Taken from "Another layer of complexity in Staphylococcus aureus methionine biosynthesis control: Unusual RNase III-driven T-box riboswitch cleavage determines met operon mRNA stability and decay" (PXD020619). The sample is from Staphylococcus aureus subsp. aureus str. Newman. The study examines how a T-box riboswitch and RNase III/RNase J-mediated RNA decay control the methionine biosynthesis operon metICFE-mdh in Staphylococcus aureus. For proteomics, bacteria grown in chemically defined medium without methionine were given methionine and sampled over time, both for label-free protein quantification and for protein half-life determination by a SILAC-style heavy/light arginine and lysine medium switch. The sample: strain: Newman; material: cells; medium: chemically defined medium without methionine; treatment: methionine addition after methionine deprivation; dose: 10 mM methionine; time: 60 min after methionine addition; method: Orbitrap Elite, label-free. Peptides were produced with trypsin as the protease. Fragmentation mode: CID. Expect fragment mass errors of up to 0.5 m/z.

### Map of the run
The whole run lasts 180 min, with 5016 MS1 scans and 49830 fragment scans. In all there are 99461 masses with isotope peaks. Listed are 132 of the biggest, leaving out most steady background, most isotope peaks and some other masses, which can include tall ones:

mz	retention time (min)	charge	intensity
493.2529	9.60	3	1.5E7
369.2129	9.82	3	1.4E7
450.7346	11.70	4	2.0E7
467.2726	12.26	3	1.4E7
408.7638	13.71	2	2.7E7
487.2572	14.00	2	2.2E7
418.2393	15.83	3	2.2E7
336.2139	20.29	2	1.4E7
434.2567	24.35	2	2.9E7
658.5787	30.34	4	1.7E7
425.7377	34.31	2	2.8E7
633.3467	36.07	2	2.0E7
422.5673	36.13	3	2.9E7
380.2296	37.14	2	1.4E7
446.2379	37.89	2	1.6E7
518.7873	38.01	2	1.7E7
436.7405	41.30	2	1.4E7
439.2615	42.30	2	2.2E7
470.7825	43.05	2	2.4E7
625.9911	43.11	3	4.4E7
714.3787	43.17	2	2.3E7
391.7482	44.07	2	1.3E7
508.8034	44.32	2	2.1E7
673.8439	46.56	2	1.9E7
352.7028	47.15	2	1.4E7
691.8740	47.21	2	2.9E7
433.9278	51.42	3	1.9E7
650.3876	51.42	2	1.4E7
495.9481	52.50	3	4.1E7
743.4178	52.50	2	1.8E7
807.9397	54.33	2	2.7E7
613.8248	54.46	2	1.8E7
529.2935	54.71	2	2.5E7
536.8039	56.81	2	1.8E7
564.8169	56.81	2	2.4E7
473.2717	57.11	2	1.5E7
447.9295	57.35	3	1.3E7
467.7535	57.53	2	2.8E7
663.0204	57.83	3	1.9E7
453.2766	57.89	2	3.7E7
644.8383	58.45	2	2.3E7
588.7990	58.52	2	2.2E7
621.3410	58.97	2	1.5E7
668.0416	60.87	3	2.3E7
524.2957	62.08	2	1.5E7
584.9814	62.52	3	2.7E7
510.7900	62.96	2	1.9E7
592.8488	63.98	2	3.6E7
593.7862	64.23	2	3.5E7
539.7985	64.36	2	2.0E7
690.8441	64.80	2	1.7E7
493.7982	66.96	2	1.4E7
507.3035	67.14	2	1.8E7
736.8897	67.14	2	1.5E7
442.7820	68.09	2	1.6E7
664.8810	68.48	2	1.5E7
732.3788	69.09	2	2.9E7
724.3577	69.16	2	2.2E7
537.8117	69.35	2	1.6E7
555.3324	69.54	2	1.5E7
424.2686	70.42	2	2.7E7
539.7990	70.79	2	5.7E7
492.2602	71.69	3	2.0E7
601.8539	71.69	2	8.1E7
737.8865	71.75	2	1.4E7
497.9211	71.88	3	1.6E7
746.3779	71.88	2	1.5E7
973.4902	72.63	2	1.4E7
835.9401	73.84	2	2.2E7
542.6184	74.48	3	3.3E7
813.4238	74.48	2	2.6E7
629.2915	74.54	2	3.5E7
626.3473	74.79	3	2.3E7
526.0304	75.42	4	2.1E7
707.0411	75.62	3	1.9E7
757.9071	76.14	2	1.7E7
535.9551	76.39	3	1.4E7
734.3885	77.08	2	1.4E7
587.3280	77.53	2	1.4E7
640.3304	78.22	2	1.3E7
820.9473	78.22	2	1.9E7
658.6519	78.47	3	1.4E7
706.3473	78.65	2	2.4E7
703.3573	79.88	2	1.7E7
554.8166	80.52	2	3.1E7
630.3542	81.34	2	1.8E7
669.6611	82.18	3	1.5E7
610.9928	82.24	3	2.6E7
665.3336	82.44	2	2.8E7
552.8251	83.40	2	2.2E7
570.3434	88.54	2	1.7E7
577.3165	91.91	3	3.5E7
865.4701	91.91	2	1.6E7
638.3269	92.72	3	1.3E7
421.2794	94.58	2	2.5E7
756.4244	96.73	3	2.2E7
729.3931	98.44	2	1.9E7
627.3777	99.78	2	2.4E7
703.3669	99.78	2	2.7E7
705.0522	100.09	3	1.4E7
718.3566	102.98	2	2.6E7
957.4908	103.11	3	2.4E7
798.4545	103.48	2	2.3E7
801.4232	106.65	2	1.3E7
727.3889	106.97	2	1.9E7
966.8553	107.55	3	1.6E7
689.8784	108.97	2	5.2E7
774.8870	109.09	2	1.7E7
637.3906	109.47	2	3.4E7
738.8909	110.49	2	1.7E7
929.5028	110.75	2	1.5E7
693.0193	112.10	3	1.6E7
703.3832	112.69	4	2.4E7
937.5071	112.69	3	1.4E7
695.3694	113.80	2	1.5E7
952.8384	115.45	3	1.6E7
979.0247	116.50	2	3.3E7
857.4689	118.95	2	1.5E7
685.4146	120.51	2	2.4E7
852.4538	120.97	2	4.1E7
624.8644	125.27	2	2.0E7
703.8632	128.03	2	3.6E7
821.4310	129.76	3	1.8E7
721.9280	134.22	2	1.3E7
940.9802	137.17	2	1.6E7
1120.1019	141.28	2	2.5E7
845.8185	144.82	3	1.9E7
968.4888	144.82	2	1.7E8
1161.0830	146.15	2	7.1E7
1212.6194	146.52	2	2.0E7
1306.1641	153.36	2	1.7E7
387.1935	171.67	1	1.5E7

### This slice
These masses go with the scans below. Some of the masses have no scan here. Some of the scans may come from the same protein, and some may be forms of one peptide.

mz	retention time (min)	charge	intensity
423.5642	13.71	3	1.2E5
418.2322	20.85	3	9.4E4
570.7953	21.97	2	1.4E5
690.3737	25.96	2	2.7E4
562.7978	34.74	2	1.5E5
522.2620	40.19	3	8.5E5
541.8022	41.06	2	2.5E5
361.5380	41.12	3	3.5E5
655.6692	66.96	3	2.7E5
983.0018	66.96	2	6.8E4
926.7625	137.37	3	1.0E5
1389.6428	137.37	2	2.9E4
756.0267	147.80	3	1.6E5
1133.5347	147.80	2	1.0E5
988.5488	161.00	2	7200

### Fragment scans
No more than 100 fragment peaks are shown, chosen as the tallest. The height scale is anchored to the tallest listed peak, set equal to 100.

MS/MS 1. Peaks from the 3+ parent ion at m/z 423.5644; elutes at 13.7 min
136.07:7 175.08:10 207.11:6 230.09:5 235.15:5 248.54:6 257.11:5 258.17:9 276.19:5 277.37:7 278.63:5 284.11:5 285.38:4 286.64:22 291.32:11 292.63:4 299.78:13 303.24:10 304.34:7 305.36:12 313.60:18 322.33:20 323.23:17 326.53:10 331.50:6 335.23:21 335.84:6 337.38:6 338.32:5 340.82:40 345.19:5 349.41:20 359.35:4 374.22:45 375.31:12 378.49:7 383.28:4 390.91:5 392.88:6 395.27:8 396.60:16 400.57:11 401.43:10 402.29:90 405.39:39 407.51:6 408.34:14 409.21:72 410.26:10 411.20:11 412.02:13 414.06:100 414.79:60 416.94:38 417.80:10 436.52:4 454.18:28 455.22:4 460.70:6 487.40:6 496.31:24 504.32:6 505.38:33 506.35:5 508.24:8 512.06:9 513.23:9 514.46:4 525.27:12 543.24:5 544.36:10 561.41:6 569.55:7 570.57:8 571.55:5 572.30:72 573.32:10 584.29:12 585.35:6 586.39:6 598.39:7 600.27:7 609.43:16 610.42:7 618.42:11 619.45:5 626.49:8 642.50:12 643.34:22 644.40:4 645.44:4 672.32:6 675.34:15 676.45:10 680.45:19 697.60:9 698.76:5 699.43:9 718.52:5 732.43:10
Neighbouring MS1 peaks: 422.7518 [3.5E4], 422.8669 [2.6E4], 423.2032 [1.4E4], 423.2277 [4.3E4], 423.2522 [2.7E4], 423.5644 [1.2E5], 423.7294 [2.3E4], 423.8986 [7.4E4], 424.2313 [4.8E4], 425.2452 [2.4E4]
ID: KRVEIAYSM[+15.9949]R - 99%
From: Uncharacterized protein (NWMN_0993, A0A0H3K7G2)
Peak assignments: 409.21 -> y3, 572.30 -> y4, 496.31 -> b4-NH3, 643.34 -> y5, 349.41 -> b6 2+, 322.33 -> y2 or y5 2+, 573.32 -> y4 isotope, 175.08 -> y1, 410.26 -> y3 isotope, 697.60 -> b6, 626.49 -> b5, 136.07 -> immonium Y, 698.76 -> b6 isotope, 285.38 -> b2, 644.40 -> y5 isotope

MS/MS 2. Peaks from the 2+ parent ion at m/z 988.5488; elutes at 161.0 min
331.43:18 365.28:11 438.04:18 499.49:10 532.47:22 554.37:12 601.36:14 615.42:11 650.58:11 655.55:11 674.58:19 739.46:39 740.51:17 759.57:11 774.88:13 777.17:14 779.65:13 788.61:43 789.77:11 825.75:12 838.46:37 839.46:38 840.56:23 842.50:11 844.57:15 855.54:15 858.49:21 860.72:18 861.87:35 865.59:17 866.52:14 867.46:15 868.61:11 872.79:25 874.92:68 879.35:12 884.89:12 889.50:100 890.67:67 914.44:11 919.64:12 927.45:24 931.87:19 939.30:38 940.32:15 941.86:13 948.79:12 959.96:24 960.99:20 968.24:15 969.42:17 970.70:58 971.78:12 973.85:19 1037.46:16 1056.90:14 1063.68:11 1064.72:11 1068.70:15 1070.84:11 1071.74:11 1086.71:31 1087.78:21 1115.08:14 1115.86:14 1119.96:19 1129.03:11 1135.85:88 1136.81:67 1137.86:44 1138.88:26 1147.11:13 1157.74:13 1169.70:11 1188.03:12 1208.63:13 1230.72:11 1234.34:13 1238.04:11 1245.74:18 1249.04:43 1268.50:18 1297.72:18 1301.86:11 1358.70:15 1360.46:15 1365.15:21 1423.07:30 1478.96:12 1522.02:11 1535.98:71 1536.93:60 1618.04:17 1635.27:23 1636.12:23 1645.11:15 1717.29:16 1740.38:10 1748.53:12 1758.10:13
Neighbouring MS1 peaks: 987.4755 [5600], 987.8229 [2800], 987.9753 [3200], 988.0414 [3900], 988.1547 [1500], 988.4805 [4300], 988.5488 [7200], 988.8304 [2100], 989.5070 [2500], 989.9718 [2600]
ID: none found

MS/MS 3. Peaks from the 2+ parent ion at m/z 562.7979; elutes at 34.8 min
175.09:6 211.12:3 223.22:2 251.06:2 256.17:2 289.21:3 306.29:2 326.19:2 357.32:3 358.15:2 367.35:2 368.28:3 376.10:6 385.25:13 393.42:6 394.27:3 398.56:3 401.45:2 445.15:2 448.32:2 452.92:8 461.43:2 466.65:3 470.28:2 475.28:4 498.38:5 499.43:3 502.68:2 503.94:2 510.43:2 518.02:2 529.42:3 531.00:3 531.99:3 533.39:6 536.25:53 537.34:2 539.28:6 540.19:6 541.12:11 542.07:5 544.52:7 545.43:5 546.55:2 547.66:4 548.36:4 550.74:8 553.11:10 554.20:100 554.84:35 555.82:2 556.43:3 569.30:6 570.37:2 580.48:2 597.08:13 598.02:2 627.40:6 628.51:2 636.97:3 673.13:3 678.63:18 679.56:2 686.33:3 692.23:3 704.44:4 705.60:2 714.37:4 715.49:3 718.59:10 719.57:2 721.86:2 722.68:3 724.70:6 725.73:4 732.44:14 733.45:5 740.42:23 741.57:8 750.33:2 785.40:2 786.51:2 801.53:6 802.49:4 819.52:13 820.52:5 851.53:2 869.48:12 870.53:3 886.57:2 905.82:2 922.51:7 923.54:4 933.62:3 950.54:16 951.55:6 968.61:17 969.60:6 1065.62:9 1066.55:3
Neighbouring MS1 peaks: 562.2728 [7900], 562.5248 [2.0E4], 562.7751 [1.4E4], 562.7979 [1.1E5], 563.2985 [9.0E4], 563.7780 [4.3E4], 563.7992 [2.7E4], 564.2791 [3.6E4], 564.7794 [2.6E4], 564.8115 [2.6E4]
ID: RVEIAYSMR - 99%
From: Uncharacterized protein (NWMN_0993, A0A0H3K7G2)
Peak assignments: 554.20 -> p-H2O 2+, 740.42 -> y6, 968.61 -> y8, 950.54 -> b8, 732.44 -> b6, 385.25 -> b3, 819.52 -> b7, 869.48 -> y7, 741.57 -> y6 isotope, 922.51 -> a8, 175.09 -> y1, 969.60 -> y8 isotope, 539.28 -> y4-NH3, 801.53 -> b7-H2O, 627.40 -> y5, 569.30 -> b5, 733.45 -> b6 isotope, 820.52 -> b7 isotope, 498.38 -> b4, 714.37 -> b6-H2O, 704.44 -> a6, 870.53 -> y7 isotope, 357.32 -> a3, 368.28 -> b3-NH3, 289.21 -> y2-NH3, 306.29 -> y2, 628.51 -> y5 isotope, 570.37 -> b5 isotope

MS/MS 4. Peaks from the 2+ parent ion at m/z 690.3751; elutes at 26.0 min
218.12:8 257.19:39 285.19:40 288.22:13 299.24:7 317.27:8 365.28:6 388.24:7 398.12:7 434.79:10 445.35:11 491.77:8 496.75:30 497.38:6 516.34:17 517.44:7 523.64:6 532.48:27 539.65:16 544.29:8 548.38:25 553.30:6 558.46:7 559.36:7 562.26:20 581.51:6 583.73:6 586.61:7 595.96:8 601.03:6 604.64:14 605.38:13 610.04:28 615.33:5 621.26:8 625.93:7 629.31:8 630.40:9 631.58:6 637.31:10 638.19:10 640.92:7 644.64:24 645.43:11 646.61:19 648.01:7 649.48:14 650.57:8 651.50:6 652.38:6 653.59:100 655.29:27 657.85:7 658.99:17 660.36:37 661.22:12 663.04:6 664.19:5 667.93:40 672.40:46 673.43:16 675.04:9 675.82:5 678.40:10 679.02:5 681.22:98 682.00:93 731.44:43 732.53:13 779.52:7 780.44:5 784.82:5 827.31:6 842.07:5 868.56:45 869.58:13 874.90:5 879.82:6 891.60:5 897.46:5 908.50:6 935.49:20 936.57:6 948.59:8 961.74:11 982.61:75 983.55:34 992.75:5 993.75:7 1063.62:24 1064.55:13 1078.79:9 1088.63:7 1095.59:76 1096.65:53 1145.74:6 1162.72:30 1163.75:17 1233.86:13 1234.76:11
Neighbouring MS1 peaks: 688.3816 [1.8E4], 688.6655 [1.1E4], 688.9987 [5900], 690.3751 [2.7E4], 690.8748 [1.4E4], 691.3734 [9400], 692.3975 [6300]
ID: [+57.0215]-NIINHSQAGAVAK - 85%
From: Uncharacterized protein (NWMN_0993, A0A0H3K7G2)
Peak assignments: 681.22 -> p-H2O 2+, 1095.59 -> y11, 982.61 -> y10, 1096.65 -> y11 isotope, 868.56 -> y9, 731.44 -> y8, 285.19 -> b2, 257.19 -> a2, 983.55 -> y10 isotope, 496.75 -> b9 2+, 1162.72 -> b11, 532.48 -> b10 2+, 548.38 -> y11 2+, 1063.62 -> b10, 935.49 -> b8, 1163.75 -> b11 isotope, 516.34 -> y6, 649.48 -> b5, 869.58 -> y9 isotope, 1064.55 -> b10 isotope, 1233.86 -> b12, 732.53 -> y8 isotope, 1234.76 -> b12 isotope, 445.35 -> y5, 434.79 -> y9 2+, 317.27 -> y3, 491.77 -> y10 2+, 218.12 -> y2, 650.57 -> b5 isotope, 299.24 -> y3-H2O, 388.24 -> y4, 517.44 -> y6 isotope, 1145.74 -> b11-NH3, 936.57 -> b8 isotope

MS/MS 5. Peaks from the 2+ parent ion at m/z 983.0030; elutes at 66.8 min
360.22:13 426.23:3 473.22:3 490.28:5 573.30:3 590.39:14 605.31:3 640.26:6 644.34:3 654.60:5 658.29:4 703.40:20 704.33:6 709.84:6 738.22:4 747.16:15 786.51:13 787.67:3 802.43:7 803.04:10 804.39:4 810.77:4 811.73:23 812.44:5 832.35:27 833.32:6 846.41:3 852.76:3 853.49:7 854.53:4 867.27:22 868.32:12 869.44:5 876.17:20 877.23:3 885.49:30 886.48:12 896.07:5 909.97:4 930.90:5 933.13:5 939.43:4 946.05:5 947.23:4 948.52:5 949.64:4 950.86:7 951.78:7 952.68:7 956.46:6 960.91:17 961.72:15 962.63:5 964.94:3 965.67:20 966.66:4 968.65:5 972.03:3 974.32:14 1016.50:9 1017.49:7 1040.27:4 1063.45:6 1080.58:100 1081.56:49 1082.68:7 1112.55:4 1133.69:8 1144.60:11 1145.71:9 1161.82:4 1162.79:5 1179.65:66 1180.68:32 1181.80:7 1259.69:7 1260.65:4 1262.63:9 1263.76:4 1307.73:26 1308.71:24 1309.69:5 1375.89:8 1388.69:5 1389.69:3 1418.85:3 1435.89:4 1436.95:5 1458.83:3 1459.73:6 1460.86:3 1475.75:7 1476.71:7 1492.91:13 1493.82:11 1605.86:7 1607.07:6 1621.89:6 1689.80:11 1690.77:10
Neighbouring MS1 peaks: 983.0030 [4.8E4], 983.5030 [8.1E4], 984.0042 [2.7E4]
ID: TLEEGQKVTFEITEGQR - 99%
From: Cold shock protein CspA (cspB, A0A0H3KB01)
Peak assignments: 1080.58 -> y9, 1179.65 -> y10, 1081.56 -> y9 isotope, 1180.68 -> y10 isotope, 885.49 -> b8, 832.35 -> y7, 1307.73 -> y11, 1308.71 -> y11 isotope, 811.73 -> y14 2+, 876.17 -> y15 2+, 703.40 -> y6, 747.16 -> y13 2+, 590.39 -> y5, 974.32 -> p-H2O 2+, 786.51 -> b7, 360.22 -> y3, 1492.91 -> y13, 886.48 -> b8 isotope, 1493.82 -> y13 isotope, 1262.63 -> b11, 1133.69 -> b10, 1375.89 -> b12, 1475.75 -> y13-NH3, 1605.86 -> b14, 833.32 -> y7 isotope, 1621.89 -> y14, 640.26 -> b6-H2O, 704.33 -> y6 isotope, 1063.45 -> y9-NH3, 1459.73 -> b13-NH3, 490.28 -> y8 2+, 1435.89 -> y12, 1263.76 -> b11 isotope, 658.29 -> b6, 573.30 -> y5-NH3, 1458.83 -> b13-H2O, 473.22 -> b4, 1460.86 -> b13-NH3 isotope, 1418.85 -> y12-NH3, 787.67 -> b7 isotope

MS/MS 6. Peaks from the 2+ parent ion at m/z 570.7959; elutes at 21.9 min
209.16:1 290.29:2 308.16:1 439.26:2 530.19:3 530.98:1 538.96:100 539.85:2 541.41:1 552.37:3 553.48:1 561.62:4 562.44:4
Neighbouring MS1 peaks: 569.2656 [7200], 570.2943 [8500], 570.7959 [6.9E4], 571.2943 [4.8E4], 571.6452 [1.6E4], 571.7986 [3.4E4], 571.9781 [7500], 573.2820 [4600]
ID: RVEIAYSM[+15.9949]R - 60%
From: Uncharacterized protein (NWMN_0993, A0A0H3K7G2), if the peptide is right
Peak assignments: 552.37 -> b5-NH3, 553.48 -> b5-NH3 isotope

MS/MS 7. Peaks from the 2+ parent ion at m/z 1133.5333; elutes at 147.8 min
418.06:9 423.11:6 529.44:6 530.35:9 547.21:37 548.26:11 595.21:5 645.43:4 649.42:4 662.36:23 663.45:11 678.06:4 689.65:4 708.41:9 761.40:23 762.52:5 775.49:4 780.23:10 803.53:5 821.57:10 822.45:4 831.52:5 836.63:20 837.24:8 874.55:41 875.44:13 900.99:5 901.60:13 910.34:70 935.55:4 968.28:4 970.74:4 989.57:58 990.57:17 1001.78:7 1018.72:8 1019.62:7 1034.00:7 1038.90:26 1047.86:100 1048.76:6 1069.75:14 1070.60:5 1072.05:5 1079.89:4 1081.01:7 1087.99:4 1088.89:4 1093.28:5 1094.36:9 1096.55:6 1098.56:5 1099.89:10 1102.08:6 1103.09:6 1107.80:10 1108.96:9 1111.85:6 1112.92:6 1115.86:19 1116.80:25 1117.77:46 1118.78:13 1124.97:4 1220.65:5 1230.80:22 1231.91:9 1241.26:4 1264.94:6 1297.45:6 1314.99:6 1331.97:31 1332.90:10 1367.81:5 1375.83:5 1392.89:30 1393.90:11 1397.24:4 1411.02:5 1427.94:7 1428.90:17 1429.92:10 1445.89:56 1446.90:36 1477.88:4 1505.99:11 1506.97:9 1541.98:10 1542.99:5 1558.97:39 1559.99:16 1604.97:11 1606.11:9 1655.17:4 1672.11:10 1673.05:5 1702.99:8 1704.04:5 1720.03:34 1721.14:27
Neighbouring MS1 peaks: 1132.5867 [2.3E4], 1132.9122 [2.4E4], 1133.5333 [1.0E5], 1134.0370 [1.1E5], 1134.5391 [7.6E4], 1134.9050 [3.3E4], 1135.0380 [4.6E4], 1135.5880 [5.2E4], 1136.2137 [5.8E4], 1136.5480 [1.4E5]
ID: GDC[+57.0215]DFLLNTLKDIVDENER - 99%
From: Uncharacterized protein (NWMN_0993, A0A0H3K7G2)
Peak assignments: 1047.86 -> y17 2+, 910.34 -> y15 2+, 989.57 -> y8, 1445.89 -> y12, 1117.77 -> y9, 874.55 -> y7, 1558.97 -> y13, 547.21 -> y4, 1446.90 -> y12 isotope, 1720.03 -> b15, 1331.97 -> y11, 1392.89 -> b12, 1721.14 -> b15 isotope, 1038.90 -> y17-H2O 2+, 761.40 -> y6, 662.36 -> y5, 1230.80 -> y10, 836.63 -> y14 2+, 1428.90 -> y12-NH3, 990.57 -> y8 isotope, 1559.99 -> y13 isotope, 1118.78 -> y9 isotope, 875.44 -> y7 isotope, 1604.97 -> b14, 1393.90 -> b12 isotope, 1505.99 -> b13, 548.26 -> y4 isotope, 663.45 -> y5 isotope, 1672.11 -> y14, 1429.92 -> y12-NH3 isotope, 1541.98 -> y13-NH3, 821.57 -> b7, 780.23 -> y13 2+, 1332.90 -> y11 isotope, 1231.91 -> y10 isotope, 1606.11 -> b14 isotope, 1506.97 -> b13 isotope, 708.41 -> b6, 530.35 -> y4-NH3, 1018.72 -> b9-H2O, 1702.99 -> b15-NH3, 1427.94 -> y12-H2O, 529.44 -> y4-H2O, 803.53 -> b7-H2O, 595.21 -> b5, 1704.04 -> b15-NH3 isotope, 762.52 -> y6 isotope, 1542.99 -> y13-NH3 isotope, 1673.05 -> y14 isotope, 1375.83 -> b12-NH3, 1477.88 -> a13, 645.43 -> y5-NH3, 935.55 -> b8, 822.45 -> b7 isotope

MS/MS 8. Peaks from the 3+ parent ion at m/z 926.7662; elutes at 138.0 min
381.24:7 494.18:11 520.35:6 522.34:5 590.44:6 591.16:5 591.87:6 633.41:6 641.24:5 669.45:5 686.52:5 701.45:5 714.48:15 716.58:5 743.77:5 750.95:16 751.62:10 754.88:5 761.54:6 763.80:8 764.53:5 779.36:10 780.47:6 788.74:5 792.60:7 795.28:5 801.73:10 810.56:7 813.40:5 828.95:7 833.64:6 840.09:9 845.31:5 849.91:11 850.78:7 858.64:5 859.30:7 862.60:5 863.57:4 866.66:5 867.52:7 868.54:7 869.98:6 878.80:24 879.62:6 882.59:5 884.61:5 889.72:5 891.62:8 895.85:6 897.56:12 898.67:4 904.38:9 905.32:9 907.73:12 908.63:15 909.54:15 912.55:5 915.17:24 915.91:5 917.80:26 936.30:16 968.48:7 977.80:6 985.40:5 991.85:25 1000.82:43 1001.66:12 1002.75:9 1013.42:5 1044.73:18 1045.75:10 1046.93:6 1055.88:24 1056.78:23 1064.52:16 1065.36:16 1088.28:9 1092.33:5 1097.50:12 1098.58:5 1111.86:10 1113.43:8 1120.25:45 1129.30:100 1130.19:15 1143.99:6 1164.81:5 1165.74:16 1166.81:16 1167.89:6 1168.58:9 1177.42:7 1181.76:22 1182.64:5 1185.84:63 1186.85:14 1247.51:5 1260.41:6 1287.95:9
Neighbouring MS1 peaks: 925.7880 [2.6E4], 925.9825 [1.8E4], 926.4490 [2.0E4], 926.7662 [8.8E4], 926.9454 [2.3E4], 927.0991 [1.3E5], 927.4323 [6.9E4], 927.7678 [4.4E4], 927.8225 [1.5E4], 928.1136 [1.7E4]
ID: GFGFIEQEN[+0.9840]GGDVFVHFSGIASDGYK - 85%
From: Cold shock protein CspA (cspB, A0A0H3KB01)
Peak assignments: 1129.30 -> y21 2+, 1185.84 -> y22 2+, 1120.25 -> y21-H2O 2+, 1000.82 -> y19 2+, 878.80 -> y17 2+, 1181.76 -> y11, 1044.73 -> y10, 936.30 -> y18 2+, 1064.52 -> y20 2+, 714.48 -> y13 2+, 908.63 -> b8, 897.56 -> y9, 779.36 -> b7, 1045.75 -> y10 isotope, 1287.95 -> y24 2+, 840.09 -> y23 3+, 891.62 -> b8-NH3, 810.56 -> y8, 792.60 -> y8-H2O, 780.47 -> b7 isotope, 761.54 -> b7-H2O, 1182.64 -> y11 isotope, 522.34 -> b5, 898.67 -> y9 isotope

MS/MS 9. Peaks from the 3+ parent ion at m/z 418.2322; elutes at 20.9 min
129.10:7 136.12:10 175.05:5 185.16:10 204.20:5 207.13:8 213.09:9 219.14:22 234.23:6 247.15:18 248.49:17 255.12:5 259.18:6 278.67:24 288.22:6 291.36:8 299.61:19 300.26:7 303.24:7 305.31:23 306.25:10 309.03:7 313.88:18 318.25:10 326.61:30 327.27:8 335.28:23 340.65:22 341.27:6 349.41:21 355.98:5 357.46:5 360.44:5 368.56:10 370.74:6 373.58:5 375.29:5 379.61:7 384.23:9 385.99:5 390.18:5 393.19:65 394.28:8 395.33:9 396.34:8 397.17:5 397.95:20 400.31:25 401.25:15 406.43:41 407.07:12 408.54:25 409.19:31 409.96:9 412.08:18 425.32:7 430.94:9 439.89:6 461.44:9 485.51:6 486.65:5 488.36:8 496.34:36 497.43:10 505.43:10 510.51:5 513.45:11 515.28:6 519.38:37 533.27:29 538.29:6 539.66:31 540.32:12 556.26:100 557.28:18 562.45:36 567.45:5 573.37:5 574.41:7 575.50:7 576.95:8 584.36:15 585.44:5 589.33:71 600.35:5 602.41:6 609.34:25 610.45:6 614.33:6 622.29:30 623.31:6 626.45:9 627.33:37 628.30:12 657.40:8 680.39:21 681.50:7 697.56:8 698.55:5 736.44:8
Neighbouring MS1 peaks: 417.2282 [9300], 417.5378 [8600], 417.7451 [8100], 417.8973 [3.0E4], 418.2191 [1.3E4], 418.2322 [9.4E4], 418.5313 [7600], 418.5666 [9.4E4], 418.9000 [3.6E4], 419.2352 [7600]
Against scan 1, this peptide measures about 16.00 Da lighter. Recurring here: scan 1's b5, b6, b6 2+ and y1. Moved by the same mass: scan 1's y3 to 393.19, y4 to 556.26, y5 to 627.33.
ID: KRVEIAYSMR - 99%
From: Uncharacterized protein (NWMN_0993, A0A0H3K7G2)
Peak assignments: 556.26 -> y4, 393.19 -> y3, 627.33 -> y5, 496.34 -> b4-NH3, 539.66 -> b9 2+, 349.41 -> b6 2+, 313.88 -> b5 2+, 557.28 -> y4 isotope, 628.30 -> y5 isotope, 513.45 -> b4, 136.12 -> immonium Y, 497.43 -> b4-NH3 isotope, 626.45 -> b5, 430.94 -> b7 2+, 384.23 -> b3, 394.28 -> y3 isotope, 697.56 -> b6, 175.05 -> y1

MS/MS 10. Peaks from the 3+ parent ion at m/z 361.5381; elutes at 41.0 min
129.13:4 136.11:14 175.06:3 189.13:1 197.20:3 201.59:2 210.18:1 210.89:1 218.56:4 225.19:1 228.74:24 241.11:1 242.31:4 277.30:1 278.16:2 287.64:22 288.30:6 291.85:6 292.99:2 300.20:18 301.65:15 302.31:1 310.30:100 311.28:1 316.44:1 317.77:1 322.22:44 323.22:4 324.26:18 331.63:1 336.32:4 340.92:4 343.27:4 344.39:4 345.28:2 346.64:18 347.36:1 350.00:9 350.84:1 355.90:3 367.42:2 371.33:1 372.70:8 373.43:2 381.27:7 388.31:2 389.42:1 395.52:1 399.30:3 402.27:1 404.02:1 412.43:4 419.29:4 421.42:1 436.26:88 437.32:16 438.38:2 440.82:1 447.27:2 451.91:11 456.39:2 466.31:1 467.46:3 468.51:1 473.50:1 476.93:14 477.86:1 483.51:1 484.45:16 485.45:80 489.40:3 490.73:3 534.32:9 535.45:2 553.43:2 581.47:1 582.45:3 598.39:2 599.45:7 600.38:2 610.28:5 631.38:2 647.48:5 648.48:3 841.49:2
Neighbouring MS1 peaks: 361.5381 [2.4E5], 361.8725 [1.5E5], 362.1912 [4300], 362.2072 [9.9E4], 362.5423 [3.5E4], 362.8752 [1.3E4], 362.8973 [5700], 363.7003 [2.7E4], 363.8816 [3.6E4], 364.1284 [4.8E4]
ID: LKEIYNFR - 99%
From: Uncharacterized protein (NWMN_0993, A0A0H3K7G2)
Peak assignments: 436.26 -> y3, 485.45 -> y7 2+, 322.22 -> y2, 324.26 -> b5 2+ or y7 3+, 300.20 -> y4 2+, 484.45 -> b4, 437.32 -> y3 isotope, 136.11 -> immonium Y, 372.70 -> b6-H2O 2+ or b6-NH3 2+, 381.27 -> b6 2+, 599.45 -> y4, 647.48 -> b5, 343.27 -> a3, 419.29 -> y3-NH3, 242.31 -> b2, 175.06 -> y1, 600.38 -> y4 isotope

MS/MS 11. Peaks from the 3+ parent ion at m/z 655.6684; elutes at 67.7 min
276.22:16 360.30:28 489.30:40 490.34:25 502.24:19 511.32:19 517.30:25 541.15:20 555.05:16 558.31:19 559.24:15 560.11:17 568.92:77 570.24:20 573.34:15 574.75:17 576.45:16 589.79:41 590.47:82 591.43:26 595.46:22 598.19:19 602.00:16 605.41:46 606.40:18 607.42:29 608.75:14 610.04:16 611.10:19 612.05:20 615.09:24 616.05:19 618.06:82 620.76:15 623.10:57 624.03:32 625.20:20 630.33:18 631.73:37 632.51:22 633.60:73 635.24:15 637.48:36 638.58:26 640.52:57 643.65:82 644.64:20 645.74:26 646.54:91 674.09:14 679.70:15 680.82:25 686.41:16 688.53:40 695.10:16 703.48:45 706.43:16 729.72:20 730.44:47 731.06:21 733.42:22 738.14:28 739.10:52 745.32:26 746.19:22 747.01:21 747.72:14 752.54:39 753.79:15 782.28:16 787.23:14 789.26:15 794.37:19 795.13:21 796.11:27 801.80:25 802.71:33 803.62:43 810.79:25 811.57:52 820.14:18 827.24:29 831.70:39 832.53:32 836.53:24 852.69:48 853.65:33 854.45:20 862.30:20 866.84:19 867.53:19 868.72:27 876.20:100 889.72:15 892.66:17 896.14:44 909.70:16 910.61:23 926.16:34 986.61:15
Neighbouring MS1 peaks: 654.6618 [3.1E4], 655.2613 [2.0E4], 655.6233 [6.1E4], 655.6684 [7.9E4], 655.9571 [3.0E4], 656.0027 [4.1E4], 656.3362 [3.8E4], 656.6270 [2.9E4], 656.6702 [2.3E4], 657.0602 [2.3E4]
Same neutral mass as scan 5, at another charge. Recurring here: scan 5's y3, y6, y14 2+ and y15 2+.
ID: TLEEGQKVTFEITEGQR - 99%
From: Cold shock protein CspA (cspB, A0A0H3KB01)
Peak assignments: 876.20 -> y15 2+, 590.47 -> y5 or y10 2+, 811.57 -> y14 2+, 739.10 -> b13 2+, 703.48 -> y6, 896.14 -> b16 2+, 803.62 -> b14 2+, 688.53 -> b12 2+, 489.30 -> y4, 631.73 -> b11 2+, 360.30 -> y3, 986.61 -> b9

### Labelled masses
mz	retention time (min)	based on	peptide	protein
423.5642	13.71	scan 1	KRVEIAYSM[+15.9949]R	Uncharacterized protein (A0A0H3K7G2)
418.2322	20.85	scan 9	KRVEIAYSMR	Uncharacterized protein (A0A0H3K7G2)
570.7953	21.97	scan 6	RVEIAYSM[+15.9949]R (uncertain)	Uncharacterized protein (A0A0H3K7G2), if the peptide is right
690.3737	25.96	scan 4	[+57.0215]-NIINHSQAGAVAK	Uncharacterized protein (A0A0H3K7G2)
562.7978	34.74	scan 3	RVEIAYSMR	Uncharacterized protein (A0A0H3K7G2)
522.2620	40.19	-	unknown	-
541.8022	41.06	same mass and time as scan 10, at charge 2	LKEIYNFR	Uncharacterized protein (A0A0H3K7G2)
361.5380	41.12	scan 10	LKEIYNFR	Uncharacterized protein (A0A0H3K7G2)
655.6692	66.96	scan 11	TLEEGQKVTFEITEGQR	cspB
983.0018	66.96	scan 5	TLEEGQKVTFEITEGQR	cspB
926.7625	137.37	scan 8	GFGFIEQEN[+0.9840]GGDVFVHFSGIASDGYK	cspB
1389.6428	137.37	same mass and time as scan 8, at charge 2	GFGFIEQEN[+0.9840]GGDVFVHFSGIASDGYK	cspB
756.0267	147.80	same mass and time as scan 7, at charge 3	GDC[+57.0215]DFLLNTLKDIVDENER	Uncharacterized protein (A0A0H3K7G2)
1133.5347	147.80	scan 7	GDC[+57.0215]DFLLNTLKDIVDENER	Uncharacterized protein (A0A0H3K7G2)
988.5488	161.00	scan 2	unknown	-

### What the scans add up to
- Scans 1, 3, 4, 7, 9 and 10: 5 peptides of Uncharacterized protein (NWMN_0993, A0A0H3K7G2). These scans cover residues 71-78 and 256-297 of its 310 residues. Scan 6 may belong here too.
- Scans 5, 8 and 11: 2 peptides of Cold shock protein CspA (cspB, A0A0H3KB01). These scans cover residues 14-56 of its 66 residues.